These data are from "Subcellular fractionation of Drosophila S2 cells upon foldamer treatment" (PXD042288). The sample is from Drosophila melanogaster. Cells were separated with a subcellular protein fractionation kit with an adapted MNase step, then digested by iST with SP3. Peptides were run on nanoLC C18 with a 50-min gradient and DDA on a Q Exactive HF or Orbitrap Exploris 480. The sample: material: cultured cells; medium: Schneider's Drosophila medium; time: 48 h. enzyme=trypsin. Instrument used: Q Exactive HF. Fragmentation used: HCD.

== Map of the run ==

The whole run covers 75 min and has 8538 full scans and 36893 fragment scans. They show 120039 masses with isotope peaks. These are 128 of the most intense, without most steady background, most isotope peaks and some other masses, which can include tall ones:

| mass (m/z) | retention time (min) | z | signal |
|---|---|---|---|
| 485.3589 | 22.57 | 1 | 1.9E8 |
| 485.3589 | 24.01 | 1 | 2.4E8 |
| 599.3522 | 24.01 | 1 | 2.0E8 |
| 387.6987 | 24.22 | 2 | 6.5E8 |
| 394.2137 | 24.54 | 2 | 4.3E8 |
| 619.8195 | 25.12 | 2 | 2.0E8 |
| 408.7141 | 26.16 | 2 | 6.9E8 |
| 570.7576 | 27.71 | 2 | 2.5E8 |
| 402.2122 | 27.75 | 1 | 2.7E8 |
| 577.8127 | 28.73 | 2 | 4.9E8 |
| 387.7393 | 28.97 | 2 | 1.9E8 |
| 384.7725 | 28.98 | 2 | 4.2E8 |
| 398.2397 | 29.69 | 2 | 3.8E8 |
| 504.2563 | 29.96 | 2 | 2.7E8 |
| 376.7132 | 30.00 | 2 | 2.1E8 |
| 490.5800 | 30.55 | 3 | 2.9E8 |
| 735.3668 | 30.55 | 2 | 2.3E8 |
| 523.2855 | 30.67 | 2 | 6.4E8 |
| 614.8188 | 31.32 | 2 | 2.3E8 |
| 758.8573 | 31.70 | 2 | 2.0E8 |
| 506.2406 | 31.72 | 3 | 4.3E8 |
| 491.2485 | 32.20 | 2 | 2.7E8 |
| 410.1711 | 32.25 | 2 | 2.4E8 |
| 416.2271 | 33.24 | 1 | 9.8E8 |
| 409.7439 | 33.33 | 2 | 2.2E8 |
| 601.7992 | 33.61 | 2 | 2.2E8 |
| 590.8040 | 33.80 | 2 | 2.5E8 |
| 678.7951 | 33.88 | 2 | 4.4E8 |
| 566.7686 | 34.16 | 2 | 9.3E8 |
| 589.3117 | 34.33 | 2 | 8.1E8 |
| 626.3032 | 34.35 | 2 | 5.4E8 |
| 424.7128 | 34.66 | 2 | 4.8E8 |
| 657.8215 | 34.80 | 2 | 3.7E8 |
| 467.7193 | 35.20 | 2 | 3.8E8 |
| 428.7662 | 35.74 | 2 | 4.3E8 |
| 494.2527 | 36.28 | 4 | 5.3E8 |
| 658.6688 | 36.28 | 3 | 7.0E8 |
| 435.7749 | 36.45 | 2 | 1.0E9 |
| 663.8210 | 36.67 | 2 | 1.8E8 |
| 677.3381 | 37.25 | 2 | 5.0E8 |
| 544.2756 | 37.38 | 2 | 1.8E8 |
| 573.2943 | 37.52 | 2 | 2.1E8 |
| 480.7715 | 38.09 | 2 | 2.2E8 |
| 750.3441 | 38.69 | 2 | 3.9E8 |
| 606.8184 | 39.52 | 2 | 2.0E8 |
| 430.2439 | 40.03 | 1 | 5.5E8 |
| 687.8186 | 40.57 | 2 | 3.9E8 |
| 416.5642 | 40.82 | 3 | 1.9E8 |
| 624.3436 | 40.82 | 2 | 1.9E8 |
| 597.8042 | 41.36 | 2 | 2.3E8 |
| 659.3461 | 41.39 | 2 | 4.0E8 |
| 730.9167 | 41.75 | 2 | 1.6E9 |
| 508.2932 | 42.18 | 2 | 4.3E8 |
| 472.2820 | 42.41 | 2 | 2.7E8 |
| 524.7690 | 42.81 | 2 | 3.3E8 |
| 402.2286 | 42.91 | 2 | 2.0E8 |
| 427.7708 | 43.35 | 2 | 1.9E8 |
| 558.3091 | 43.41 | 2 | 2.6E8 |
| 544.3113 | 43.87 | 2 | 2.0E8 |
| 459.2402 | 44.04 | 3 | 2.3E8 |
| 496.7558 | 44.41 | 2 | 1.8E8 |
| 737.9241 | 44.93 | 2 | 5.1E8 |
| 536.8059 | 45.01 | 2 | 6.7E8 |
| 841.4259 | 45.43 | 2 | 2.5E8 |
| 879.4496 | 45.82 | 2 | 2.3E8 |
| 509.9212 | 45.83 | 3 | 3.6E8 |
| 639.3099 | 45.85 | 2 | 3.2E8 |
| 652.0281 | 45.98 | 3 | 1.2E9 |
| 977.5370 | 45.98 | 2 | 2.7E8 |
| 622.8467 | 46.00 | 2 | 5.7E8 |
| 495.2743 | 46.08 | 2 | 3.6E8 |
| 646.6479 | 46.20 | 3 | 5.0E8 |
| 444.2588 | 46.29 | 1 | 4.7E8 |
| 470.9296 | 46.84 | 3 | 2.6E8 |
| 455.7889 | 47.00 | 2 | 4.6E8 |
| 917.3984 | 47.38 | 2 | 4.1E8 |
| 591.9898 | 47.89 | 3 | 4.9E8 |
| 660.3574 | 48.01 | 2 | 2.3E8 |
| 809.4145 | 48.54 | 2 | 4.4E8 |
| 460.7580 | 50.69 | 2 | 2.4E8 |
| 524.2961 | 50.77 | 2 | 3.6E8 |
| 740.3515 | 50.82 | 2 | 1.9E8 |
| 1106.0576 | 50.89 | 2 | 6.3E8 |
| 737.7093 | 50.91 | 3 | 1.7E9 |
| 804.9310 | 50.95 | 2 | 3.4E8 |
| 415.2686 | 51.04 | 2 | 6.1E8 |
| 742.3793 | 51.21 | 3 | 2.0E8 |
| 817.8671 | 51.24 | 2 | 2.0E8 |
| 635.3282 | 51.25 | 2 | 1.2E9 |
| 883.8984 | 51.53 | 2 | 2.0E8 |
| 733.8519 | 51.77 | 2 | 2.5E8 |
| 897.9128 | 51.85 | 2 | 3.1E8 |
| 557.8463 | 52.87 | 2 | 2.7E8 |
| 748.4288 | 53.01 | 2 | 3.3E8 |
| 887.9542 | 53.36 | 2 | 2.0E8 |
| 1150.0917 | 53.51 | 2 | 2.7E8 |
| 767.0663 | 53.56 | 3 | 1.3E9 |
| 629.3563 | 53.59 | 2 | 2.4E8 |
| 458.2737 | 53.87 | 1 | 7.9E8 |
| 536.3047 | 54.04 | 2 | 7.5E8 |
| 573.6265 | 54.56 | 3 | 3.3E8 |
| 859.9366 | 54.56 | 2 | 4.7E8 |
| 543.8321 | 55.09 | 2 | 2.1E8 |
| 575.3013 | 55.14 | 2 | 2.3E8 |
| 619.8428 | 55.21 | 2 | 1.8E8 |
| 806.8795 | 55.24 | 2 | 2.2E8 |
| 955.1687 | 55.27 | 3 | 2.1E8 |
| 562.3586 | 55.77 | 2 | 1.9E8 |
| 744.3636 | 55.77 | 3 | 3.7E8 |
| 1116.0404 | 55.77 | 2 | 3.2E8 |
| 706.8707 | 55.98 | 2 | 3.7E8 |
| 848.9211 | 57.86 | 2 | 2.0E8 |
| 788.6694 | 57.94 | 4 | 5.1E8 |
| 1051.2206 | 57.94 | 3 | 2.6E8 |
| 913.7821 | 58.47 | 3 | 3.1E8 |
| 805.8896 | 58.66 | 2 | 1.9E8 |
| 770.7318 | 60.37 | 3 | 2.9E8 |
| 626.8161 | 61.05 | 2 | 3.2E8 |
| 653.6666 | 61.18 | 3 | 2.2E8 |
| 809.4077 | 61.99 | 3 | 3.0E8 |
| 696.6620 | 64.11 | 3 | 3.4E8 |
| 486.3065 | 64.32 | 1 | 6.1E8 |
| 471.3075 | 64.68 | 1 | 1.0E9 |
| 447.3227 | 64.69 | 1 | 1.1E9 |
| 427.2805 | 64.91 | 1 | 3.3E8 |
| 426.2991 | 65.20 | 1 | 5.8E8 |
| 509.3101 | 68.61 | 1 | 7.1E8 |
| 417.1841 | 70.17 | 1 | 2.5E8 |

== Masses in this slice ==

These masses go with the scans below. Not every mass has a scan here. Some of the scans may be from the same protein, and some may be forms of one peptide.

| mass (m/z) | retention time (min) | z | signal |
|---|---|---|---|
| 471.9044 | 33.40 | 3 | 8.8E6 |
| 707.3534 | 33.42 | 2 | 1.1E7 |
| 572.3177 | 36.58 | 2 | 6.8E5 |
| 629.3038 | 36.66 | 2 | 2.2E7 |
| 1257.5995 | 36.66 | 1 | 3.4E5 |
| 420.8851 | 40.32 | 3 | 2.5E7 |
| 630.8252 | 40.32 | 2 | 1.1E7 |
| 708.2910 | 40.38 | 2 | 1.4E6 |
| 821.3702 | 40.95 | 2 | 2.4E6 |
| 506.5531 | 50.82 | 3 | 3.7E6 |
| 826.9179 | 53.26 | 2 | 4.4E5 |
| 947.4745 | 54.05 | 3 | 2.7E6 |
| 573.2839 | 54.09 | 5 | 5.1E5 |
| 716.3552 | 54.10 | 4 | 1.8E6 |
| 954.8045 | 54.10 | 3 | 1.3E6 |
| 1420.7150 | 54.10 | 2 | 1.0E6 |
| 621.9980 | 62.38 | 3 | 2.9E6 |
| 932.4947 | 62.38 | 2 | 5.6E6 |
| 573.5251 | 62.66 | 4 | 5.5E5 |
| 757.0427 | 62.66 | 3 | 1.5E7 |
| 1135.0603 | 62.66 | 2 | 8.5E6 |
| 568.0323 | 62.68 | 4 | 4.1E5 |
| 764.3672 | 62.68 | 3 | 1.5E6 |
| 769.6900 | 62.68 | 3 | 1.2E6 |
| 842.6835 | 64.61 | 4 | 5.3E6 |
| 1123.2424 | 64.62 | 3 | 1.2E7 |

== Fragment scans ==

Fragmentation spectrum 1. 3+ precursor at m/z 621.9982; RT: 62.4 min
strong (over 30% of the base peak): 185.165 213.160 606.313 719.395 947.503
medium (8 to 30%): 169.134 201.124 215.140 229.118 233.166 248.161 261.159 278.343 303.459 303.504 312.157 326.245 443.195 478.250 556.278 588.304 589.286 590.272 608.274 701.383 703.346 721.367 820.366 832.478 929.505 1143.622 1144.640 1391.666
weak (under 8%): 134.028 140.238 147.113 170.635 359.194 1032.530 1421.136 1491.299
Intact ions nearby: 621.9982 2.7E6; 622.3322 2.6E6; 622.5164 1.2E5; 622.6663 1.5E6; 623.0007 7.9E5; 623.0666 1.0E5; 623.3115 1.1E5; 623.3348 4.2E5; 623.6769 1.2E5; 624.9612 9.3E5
Labelled peaks: {"y1": 147.113, "y2": 248.161, "y4": 478.250, "y5": 606.313, "y6": 719.395, "y7": 832.478, "y8": 947.503, "y10": 1143.622, "y12": 1391.666, "b2": 213.160, "b3": 326.245, "b6": 721.367, "y3-H2O": 359.194, "y5-H2O": 588.304, "y5-NH3": 589.286, "y6-H2O": 701.383, "y8-H2O": 929.505, "b6-H2O": 703.346, "a2": 185.165, "internal-DI-CO": 201.124, "internal-DI": 229.118, "internal-IF-CO": 233.166, "internal-IF": 261.159, "internal-PVD": 312.157}
Peptide call: IVIFSC[+58.0055]PVDIIQTETK (fairly confident, 90%)

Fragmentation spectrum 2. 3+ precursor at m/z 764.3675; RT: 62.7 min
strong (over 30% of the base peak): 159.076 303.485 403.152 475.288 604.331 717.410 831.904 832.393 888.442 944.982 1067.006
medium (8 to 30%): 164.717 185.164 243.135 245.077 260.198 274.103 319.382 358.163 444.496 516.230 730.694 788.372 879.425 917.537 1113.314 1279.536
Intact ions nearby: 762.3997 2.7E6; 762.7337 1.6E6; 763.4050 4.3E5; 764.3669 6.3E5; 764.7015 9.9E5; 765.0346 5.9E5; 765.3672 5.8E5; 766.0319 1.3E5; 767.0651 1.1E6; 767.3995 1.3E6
Labelled peaks: {"y2": 260.198, "y4": 475.288, "y5": 604.331, "y6": 717.410, "y8": 917.537, "y14(2+)": 788.372, "y15(2+)": 831.904, "y16(2+)": 888.442, "y17(2+)": 944.982, "y19(2+)": 1067.006, "b2": 159.076, "b3": 274.103, "b4": 403.152, "b5": 516.230, "y16-H2O(2+)": 879.425, "internal-EL": 243.135, "internal-DE": 245.077, "internal-DEL": 358.163}
Peptide call: SADELLSFSSGEESLLESQIK with a sodium ion in place of a proton (+21.982 Da); the site is not settled (fairly confident, 90%)

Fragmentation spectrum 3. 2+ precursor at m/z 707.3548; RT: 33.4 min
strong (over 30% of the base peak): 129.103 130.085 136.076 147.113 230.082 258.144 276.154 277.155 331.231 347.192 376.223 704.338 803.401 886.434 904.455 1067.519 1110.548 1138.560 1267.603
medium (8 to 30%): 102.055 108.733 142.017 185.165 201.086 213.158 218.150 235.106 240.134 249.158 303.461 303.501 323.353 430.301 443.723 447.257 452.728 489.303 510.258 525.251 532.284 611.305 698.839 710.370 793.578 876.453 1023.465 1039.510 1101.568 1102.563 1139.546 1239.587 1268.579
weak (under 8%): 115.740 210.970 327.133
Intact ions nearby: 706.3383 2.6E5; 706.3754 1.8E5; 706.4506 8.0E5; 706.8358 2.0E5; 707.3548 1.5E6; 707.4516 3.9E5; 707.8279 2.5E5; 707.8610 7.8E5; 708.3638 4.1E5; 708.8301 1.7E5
Labelled peaks: {"y1": 147.113, "y2": 276.154, "y3": 347.192, "y4": 510.258, "y5": 611.305, "y6": 710.370, "y10": 1110.548, "b4": 532.284, "b6": 704.338, "b7": 803.401, "b8": 904.455, "b8(2+)": 452.728, "b9": 1067.519, "b10": 1138.560, "b11": 1267.603, "y1-H2O": 129.103, "y1-NH3": 130.085, "y2-H2O": 258.144, "y11-H2O": 1239.587, "b8-H2O": 886.434, "b8-H2O(2+)": 443.723, "b9-H2O(2+)": 525.251, "a8": 876.453, "prec-NH3(2+)": 698.839, "internal-AE": 201.086, "internal-YA": 235.106, "imm E": 102.055, "imm Y": 136.076}
Peptide call: RFVEGDVTYAEK (confident, 99%)

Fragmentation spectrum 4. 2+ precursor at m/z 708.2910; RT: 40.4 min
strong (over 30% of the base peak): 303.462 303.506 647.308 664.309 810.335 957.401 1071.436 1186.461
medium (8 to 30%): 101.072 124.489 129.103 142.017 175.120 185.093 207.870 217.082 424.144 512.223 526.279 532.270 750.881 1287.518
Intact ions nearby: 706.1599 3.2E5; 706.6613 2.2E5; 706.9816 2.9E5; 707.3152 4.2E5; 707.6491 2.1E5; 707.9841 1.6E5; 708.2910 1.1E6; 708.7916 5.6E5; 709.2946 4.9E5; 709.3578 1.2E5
Labelled peaks: {"y1": 175.120, "y4": 532.270, "y5": 647.308, "y6": 810.335, "y7": 957.401, "y8": 1071.436, "y9": 1186.461, "y10": 1287.518, "a2": 101.072, "internal-TD": 217.082}
Peptide call: GATDNFM[Dioxidation]DDIER (fairly confident, 90%)

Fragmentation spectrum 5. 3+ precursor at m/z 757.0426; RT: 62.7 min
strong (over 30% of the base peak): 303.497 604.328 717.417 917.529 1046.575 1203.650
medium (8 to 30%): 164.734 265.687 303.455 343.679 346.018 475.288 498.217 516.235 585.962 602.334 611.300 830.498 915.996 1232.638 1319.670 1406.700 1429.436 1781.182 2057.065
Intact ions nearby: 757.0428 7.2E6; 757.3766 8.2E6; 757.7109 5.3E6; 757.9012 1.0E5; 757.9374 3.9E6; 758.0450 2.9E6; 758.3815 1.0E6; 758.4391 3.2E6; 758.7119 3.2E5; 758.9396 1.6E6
Relative to scan 2, this peptide measures about 21.97 Da lighter. Shared peaks include scan 2's b5, y4, y5, y6 and y8.
Labelled peaks: {"y4": 475.288, "y5": 604.328, "y6": 717.417, "y7": 830.498, "y8": 917.529, "y9": 1046.575, "y11": 1232.638, "y12": 1319.670, "y13": 1406.700, "b5": 516.235, "b5-H2O": 498.217, "b6-H2O": 611.300}
Peptide call: SADELLSFSSGEESLLESQIK (confident, 99%)

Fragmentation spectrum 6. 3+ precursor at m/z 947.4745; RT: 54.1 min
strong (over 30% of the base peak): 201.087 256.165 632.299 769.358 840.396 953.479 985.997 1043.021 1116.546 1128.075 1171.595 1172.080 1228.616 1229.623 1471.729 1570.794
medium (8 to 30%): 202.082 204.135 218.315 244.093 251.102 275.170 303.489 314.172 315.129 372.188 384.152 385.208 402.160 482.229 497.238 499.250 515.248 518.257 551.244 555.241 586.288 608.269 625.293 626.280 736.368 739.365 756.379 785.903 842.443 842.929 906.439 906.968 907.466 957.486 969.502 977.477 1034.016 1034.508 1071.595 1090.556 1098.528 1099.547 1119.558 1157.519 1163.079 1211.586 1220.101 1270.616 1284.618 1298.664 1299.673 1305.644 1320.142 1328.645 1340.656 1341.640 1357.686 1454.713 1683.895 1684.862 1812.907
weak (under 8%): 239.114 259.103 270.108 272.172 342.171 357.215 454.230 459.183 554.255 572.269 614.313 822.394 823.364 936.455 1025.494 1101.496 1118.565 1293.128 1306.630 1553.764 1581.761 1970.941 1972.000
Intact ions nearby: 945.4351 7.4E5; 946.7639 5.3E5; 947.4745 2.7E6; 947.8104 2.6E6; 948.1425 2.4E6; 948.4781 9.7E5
Labelled peaks: {"y2": 204.135, "y3": 275.170, "y5": 518.257, "y6": 632.299, "y7": 769.358, "y8": 840.396, "y9": 953.479, "y10": 1116.546, "y11": 1229.623, "y12": 1357.686, "y13": 1471.729, "y13(2+)": 736.368, "y14": 1570.794, "y14(2+)": 785.903, "y15": 1683.895, "y15(2+)": 842.443, "y16": 1812.907, "y16(2+)": 906.968, "y17(2+)": 957.486, "y18(2+)": 985.997, "y19(2+)": 1043.021, "y20(2+)": 1099.547, "y21(2+)": 1128.075, "y22(2+)": 1171.595, "y23(2+)": 1228.616, "y24(2+)": 1293.128, "y25(2+)": 1328.645, "b3": 256.165, "b4": 385.208, "b5": 499.250, "b6": 586.288, "b8": 756.379, "b13": 1270.616, "y8-H2O": 822.394, "y8-NH3": 823.364, "y9-NH3": 936.455, "y10-H2O": 1098.528, "y12-NH3": 1340.656, "y13-NH3": 1454.713, "y14-NH3": 1553.764, "y18-NH3(2+)": 977.477, "y19-H2O(2+)": 1034.016, "y19-NH3(2+)": 1034.508, "y20-H2O(2+)": 1090.556, "y21-NH3(2+)": 1119.558, "y22-NH3(2+)": 1163.079, "y23-NH3(2+)": 1220.101, "y24-NH3(2+)": 1284.618, "y25-NH3(2+)": 1320.142, "b5-NH3": 482.229, "b7-H2O": 625.293, "b7-NH3": 626.280, "b8-NH3": 739.365, "a4": 357.215, "internal-AE": 201.087, "internal-NS": 202.082, "internal-EN": 244.093, "internal-NSG": 259.103, "internal-LAE": 314.172, "internal-AEN": 315.129, "internal-NSGI": 372.188, "internal-AENS": 402.160, "y16(2+)+i": 907.466}
Peptide call: ALAENSGINGTEIVNQLYLAHNNEAGK (confident, 99%)

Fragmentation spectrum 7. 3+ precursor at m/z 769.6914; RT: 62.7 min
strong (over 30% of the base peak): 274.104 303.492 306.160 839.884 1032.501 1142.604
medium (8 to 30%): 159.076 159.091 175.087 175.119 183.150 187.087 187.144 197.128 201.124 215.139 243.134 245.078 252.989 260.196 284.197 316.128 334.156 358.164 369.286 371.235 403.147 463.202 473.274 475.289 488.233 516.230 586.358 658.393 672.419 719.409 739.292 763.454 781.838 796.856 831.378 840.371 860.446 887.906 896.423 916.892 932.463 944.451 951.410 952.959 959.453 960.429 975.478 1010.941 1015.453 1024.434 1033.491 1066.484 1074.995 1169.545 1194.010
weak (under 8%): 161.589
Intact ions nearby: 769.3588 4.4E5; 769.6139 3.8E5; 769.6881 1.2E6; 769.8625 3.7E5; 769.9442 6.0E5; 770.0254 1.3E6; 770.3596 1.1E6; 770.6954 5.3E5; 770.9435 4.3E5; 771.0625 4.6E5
Labelled peaks: {"y2": 260.196, "y4": 475.289, "y15(2+)": 839.884, "y16(2+)": 896.423, "y17(2+)": 952.959, "y19(2+)": 1074.995, "b2": 159.076, "b3": 274.104, "b4": 403.147, "b5": 516.230, "y3-NH3": 371.235, "y15-NH3(2+)": 831.378, "y16-NH3(2+)": 887.906, "y17-NH3(2+)": 944.451, "y19-NH3(2+)": 1066.484, "a5": 488.233}
Peptide call: SADELLSFSSGEESLLESQIK + a potassium ion in place of a proton (+37.956 Da) (site open) (tentative, 40%); other (tentative, 60%)

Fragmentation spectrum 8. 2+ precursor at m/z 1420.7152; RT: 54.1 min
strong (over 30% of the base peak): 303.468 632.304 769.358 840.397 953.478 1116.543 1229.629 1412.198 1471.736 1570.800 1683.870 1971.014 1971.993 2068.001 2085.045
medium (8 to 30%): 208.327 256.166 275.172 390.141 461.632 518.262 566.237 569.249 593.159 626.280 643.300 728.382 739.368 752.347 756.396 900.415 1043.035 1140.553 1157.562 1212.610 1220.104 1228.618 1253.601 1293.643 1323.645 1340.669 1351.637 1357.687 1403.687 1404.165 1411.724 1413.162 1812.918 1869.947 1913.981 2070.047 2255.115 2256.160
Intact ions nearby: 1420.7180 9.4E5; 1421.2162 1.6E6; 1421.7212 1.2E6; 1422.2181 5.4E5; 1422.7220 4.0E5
Same neutral mass as scan 6, in a different charge state and at about the same time. The peaks in common include that scan's y11, y12, y13, y14, y15, y16, y19(2+) and y23(2+).
Labelled peaks: {"y3": 275.172, "y5": 518.262, "y6": 632.304, "y7": 769.358, "y8": 840.397, "y9": 953.478, "y10": 1116.543, "y11": 1229.629, "y12": 1357.687, "y13": 1471.736, "y14": 1570.800, "y15": 1683.870, "y16": 1812.918, "y17": 1913.981, "y18": 1971.014, "y19": 2085.045, "y19(2+)": 1043.035, "y21": 2255.115, "y23(2+)": 1228.618, "b3": 256.166, "b7": 643.300, "b8": 756.396, "b12": 1157.562, "y7-NH3": 752.347, "y11-NH3": 1212.610, "y12-NH3": 1340.669, "y19-NH3": 2068.001, "y23-NH3(2+)": 1220.104, "b6-NH3": 569.249, "b7-NH3": 626.280, "b8-NH3": 739.368, "b13-NH3": 1253.601, "b18-H2O": 1869.947, "prec-H2O(2+)": 1411.724, "prec-NH3(2+)": 1412.198}
Peptide call: ALAENSGINGTEIVNQLYLAHNNEAGK (confident, 99%)

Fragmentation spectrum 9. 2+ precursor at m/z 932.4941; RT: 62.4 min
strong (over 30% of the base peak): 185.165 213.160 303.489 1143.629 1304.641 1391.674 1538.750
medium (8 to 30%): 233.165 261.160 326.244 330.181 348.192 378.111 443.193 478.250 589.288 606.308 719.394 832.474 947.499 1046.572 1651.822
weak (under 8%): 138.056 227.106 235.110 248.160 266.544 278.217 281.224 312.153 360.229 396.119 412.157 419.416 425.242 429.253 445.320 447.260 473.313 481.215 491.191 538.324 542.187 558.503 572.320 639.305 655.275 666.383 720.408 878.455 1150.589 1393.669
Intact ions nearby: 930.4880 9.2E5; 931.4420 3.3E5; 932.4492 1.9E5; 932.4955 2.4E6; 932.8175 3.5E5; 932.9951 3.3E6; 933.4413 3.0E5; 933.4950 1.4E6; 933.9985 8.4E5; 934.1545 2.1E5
The same neutral mass as scan 1, at another charge and at about the same time. Recurring here: scan 1's y2, y4, y5, y6, y7, y8, y10 and y12.
Labelled peaks: {"y2": 248.160, "y4": 478.250, "y5": 606.308, "y6": 719.394, "y7": 832.474, "y8": 947.499, "y9": 1046.572, "y10": 1143.629, "y10(2+)": 572.320, "y11": 1304.641, "y12": 1391.674, "y13": 1538.750, "y14": 1651.822, "b2": 213.160, "b3": 326.244, "b4": 473.313, "y5-NH3": 589.288, "a2": 185.165, "a4": 445.320, "internal-IF-CO": 233.165, "internal-FS": 235.110, "internal-IF": 261.160, "internal-PVD": 312.153, "internal-IFS-H2O": 330.181, "internal-IFS": 348.192, "internal-VIF": 360.229, "internal-FSC[+58.0055]-H2O": 378.111, "internal-FSC[+58.0055]": 396.119, "internal-PVDI": 425.242, "internal-VIFS": 447.260, "internal-PVDII": 538.324, "internal-PVDIIQ": 666.383}
Peptide call: IVIFSC[+58.0055]PVDIIQTETK (fairly confident, 90%)

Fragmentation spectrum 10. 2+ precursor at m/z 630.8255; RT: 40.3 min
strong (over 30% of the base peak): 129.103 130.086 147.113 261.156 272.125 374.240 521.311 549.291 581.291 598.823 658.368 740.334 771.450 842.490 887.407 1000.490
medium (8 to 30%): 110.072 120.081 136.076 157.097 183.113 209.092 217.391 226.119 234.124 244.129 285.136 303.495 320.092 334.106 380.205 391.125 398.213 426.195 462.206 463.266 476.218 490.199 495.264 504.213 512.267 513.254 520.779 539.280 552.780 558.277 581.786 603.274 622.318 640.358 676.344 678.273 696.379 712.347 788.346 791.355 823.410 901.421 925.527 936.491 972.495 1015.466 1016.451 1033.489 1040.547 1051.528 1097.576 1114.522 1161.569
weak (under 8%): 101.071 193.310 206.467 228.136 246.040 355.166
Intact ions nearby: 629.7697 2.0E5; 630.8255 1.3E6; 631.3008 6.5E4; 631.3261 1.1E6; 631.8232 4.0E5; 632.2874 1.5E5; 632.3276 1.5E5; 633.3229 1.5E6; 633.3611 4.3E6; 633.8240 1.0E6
Labelled peaks: {"y1": 147.113, "y2": 261.156, "y3": 374.240, "y4": 521.311, "y5": 658.368, "y6": 771.450, "y7": 842.490, "y8(2+)": 495.264, "y9(2+)": 552.780, "y10": 1161.569, "y10(2+)": 581.291, "b2": 157.097, "b3": 272.125, "b5": 490.199, "b6": 603.274, "b7": 740.334, "b8": 887.407, "b9": 1000.490, "b10": 1114.522, "y1-NH3": 130.086, "y8-CH4SO": 925.527, "y8-NH3": 972.495, "y8-CH4SO(2+)": 463.266, "y9-CH4SO": 1040.547, "y9-CH4SO(2+)": 520.779, "y10-CH4SO": 1097.576, "y10-CH4SO(2+)": 549.291, "b6-CH4SO": 539.280, "b7-CH4SO": 676.344, "b8-CH4SO": 823.410, "b9-CH4SO": 936.491, "a2": 129.103, "a3": 244.129, "a7": 712.347, "prec-CH4SO(2+)": 598.823, "prec-NH3(2+)": 622.318, "internal-LN": 228.136, "internal-HF": 285.136, "internal-GDM[Oxidation]": 320.092, "internal-DM[Oxidation]A": 334.106, "imm H": 110.072, "imm F": 120.081}
Peptide call: VGDM[Oxidation]ALHFLNK (confident, 99%)

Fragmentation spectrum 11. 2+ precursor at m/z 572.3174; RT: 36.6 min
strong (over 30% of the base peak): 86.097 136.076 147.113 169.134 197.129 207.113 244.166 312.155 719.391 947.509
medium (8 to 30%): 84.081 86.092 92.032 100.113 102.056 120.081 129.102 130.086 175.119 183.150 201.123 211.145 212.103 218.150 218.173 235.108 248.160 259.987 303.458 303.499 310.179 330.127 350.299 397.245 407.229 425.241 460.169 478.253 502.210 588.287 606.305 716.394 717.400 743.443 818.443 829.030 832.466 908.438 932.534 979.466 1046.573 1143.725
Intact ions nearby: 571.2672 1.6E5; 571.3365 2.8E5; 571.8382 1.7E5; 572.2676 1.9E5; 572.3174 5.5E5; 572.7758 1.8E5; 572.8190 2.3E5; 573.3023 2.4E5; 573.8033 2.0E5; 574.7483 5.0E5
Against scan 1, this peptide measures about 720.35 Da lighter. The peaks in common include scan 1's y1, y2, y4, y5, y6, y7 and y8.
Labelled peaks: {"y1": 147.113, "y2": 248.160, "y4": 478.253, "y5": 606.305, "y6": 719.391, "y7": 832.466, "y8": 947.509, "y9": 1046.573, "b2": 197.129, "b3": 312.155, "b4": 425.241, "y1-H2O": 129.102, "y1-NH3": 130.086, "y5-H2O": 588.287, "b4-H2O": 407.229, "a2": 169.134, "a4": 397.245, "imm K-NH3": 84.081, "imm L/I": 86.097, "imm E": 102.056}
Peptide call: PVDIIQTETK (confident, 99%)

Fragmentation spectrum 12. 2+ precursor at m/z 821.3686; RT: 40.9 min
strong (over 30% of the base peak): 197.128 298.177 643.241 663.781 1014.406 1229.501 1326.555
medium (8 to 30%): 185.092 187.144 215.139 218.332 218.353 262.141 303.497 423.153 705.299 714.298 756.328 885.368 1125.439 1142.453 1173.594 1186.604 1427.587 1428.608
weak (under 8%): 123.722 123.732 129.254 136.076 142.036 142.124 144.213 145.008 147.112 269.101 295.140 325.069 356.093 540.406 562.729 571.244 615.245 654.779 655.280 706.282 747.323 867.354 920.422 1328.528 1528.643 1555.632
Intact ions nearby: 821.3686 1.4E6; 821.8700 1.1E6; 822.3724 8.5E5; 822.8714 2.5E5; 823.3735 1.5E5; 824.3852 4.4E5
Labelled peaks: {"y1": 147.112, "y2": 262.141, "y3": 423.153, "y5": 643.241, "y6": 756.328, "y7": 885.368, "y8": 1014.406, "y9": 1142.453, "y10": 1229.501, "y10(2+)": 615.245, "y11": 1326.555, "y11(2+)": 663.781, "y12": 1427.587, "y12(2+)": 714.298, "y13": 1528.643, "b2": 215.139, "y7-H2O": 867.354, "y9-NH3": 1125.439, "y9-H2O(2+)": 562.729, "y11-H2O(2+)": 654.779, "y12-H2O(2+)": 705.299, "b2-H2O": 197.128, "b3-H2O": 298.177, "a2": 187.144, "internal-PS": 185.092, "imm Y": 136.076, "y11-H2O(2+)+i": 655.280}
Peptide call: ITTPSQEELGYC[+58.0055]DK (fairly confident, 90%)

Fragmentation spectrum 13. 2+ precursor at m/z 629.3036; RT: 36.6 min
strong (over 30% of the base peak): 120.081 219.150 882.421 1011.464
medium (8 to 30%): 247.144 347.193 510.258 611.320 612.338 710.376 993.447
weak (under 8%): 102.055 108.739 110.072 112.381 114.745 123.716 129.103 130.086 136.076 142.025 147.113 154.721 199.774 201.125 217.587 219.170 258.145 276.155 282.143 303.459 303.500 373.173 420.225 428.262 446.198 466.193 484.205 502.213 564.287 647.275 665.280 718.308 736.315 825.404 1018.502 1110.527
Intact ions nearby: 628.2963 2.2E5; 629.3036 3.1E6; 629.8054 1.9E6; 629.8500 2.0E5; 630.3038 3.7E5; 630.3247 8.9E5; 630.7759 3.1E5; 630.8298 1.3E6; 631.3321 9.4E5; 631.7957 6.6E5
Against scan 3, this peptide measures about 156.10 Da lighter. Shared peaks include scan 3's y1, y2, y3, y4, y6 and y10.
Labelled peaks: {"y1": 147.113, "y2": 276.155, "y3": 347.193, "y4": 510.258, "y6": 710.376, "y7": 825.404, "y8": 882.421, "y9": 1011.464, "y10": 1110.527, "b2": 247.144, "y1-H2O": 129.103, "y1-NH3": 130.086, "y2-H2O": 258.145, "y9-H2O": 993.447, "a2": 219.150, "internal-VT": 201.125, "internal-GDVT": 373.173, "imm E": 102.055, "imm F": 120.081, "imm Y": 136.076}
Peptide call: FVEGDVTYAEK (confident, 99%)

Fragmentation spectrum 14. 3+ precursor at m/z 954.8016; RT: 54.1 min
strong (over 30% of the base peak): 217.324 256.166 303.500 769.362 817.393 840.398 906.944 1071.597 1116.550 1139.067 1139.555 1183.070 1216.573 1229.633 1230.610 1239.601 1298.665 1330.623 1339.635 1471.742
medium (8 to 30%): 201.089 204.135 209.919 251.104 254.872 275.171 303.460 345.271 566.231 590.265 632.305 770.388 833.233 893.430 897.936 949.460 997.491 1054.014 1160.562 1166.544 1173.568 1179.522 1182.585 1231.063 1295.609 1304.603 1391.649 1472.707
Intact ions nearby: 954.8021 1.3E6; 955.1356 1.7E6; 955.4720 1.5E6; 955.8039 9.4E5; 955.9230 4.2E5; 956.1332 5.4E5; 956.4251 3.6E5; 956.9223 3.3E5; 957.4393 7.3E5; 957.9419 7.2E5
Compared with scan 8, the neutral mass is about 21.97 Da heavier. Shared peaks include that scan's b3, y3, y6, y7, y8, y10, y11 and y13. Shifted by that mass, divided by the ion's charge: that scan's b12 to 1179.522, y19(2+) to 1054.014, y23(2+) to 1239.601.
Labelled peaks: {"y2": 204.135, "y3": 275.171, "y6": 632.305, "y7": 769.362, "y8": 840.398, "y10": 1116.550, "y11": 1229.633, "y13": 1471.742, "y19(2+)": 1054.014, "y21(2+)": 1139.067, "y22(2+)": 1182.585, "y23(2+)": 1239.601, "y25(2+)": 1339.635, "y25(3+)": 893.430, "b3": 256.166, "b12": 1179.522, "y22-H2O(2+)": 1173.568, "y23-H2O(2+)": 1230.610, "y24-NH3(2+)": 1295.609, "y25-H2O(2+)": 1330.623, "internal-AE": 201.089}
Peptide call: ALAENSGINGTEIVNQLYLAHNNEAGK + a sodium ion in place of a proton (+21.982 Da) (site open) (fairly confident, 90%)

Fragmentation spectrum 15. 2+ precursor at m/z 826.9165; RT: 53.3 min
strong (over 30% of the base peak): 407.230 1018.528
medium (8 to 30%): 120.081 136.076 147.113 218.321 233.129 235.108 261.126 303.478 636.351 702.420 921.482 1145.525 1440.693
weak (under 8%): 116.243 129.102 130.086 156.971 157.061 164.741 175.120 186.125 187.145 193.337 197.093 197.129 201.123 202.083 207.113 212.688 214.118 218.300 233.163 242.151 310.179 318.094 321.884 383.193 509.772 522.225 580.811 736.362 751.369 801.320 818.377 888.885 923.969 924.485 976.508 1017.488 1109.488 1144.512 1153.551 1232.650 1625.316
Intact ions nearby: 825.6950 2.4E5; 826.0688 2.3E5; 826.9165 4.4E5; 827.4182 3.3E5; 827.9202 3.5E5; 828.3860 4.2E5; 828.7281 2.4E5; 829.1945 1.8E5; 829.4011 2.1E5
Labelled peaks: {"y1": 175.120, "y5": 636.351, "y6": 751.369, "y8": 921.482, "y9": 1018.528, "y9(2+)": 509.772, "y11": 1232.650, "b2": 235.108, "b5": 522.225, "b10": 1017.488, "b11": 1145.525, "a2": 207.113, "internal-PGLD": 383.193, "imm Y": 136.076}
Peptide call: AYADTLPGLDQYAVR (confident, 99%)

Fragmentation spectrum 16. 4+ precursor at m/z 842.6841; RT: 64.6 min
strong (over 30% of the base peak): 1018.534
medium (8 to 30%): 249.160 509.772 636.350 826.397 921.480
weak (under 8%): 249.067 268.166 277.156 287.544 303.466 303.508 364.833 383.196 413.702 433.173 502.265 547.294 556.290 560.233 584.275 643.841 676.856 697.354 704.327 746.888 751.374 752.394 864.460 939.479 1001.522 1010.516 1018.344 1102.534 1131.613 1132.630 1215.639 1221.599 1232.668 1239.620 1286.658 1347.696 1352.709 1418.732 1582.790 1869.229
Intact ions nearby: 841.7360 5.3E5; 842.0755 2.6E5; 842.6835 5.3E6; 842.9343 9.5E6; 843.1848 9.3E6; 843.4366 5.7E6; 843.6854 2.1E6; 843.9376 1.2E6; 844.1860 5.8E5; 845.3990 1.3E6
Against scan 15, the neutral mass is about 1714.89 Da heavier. Shared peaks include that scan's y5, y6, y8, y9, y9(2+) and y11.
Labelled peaks: {"y5": 636.350, "y6": 751.374, "y7": 864.460, "y8": 921.480, "y9": 1018.534, "y9(2+)": 509.772, "y10": 1131.613, "y11": 1232.668, "y12": 1347.696, "y13": 1418.732, "b2": 277.156, "b5": 502.265, "b11": 1102.534, "b12": 1215.639, "b13": 1286.658, "a2": 249.160, "internal-LPG": 268.166, "internal-PGLD": 383.196}
Peptide call: YLPGAGATEIELATQLSAYADTLPGLDQYAVR (fairly confident, 90%)

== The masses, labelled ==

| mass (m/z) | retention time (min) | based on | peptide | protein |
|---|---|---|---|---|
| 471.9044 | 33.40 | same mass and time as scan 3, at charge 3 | RFVEGDVTYAEK | CCT8 |
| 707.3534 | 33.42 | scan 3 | RFVEGDVTYAEK | CCT8 |
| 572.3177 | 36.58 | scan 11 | PVDIIQTETK | CCT8 |
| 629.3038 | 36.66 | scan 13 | FVEGDVTYAEK | CCT8 |
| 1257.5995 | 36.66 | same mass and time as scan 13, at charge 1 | FVEGDVTYAEK | CCT8 |
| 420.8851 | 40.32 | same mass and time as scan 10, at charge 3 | VGDM[Oxidation]ALHFLNK | CCT8 |
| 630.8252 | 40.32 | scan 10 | VGDM[Oxidation]ALHFLNK | CCT8 |
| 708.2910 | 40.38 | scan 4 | GATDNFM[Dioxidation]DDIER | CCT8 |
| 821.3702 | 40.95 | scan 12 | ITTPSQEELGYC[+58.0055]DK | CCT8 |
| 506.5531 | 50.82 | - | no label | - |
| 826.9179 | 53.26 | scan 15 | AYADTLPGLDQYAVR | CCT8 |
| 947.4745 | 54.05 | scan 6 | ALAENSGINGTEIVNQLYLAHNNEAGK | CCT8 |
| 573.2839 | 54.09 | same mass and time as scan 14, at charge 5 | ALAENSGINGTEIVNQLYLAHNNEAGK + a sodium ion in place of a proton (+21.982 Da) (site open) | CCT8 |
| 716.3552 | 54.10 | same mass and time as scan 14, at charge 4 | ALAENSGINGTEIVNQLYLAHNNEAGK + a sodium ion in place of a proton (+21.982 Da) (site open) | CCT8 |
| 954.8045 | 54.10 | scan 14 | ALAENSGINGTEIVNQLYLAHNNEAGK + a sodium ion in place of a proton (+21.982 Da) (site open) | CCT8 |
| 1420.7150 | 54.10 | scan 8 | ALAENSGINGTEIVNQLYLAHNNEAGK | CCT8 |
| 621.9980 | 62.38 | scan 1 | IVIFSC[+58.0055]PVDIIQTETK | CCT8 |
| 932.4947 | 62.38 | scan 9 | IVIFSC[+58.0055]PVDIIQTETK | CCT8 |
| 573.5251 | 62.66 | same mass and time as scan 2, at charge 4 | SADELLSFSSGEESLLESQIK, carrying a sodium ion in place of a proton (+21.982 Da) at an undetermined site | CCT8 |
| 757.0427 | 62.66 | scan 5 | SADELLSFSSGEESLLESQIK | CCT8 |
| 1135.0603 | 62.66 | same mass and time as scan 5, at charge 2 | SADELLSFSSGEESLLESQIK | CCT8 |
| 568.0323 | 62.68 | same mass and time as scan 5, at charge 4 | SADELLSFSSGEESLLESQIK | CCT8 |
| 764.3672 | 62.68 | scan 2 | SADELLSFSSGEESLLESQIK, carrying a sodium ion in place of a proton (+21.982 Da) at an undetermined site | CCT8 |
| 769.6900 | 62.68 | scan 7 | SADELLSFSSGEESLLESQIK with a potassium ion in place of a proton (+37.956 Da) (unlocalised) (only a guess) | CCT8, if the peptide is right |
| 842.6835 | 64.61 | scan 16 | YLPGAGATEIELATQLSAYADTLPGLDQYAVR | CCT8 |
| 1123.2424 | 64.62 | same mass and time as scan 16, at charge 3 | YLPGAGATEIELATQLSAYADTLPGLDQYAVR | CCT8 |

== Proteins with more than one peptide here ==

- Scans 1, 2, 3, 4, 5, 6, 8, 9, 10, 11, 12, 13, 14, 15 and 16: 11 peptides of T-complex protein 1 subunit theta (CCT8, Q7K3J0). These scans cover residues 225-236, 239-254, 261-281, 297-307, 336-349, 379-390, 408-439 and 451-477 of its 546 residues. Scan 7 may belong here too.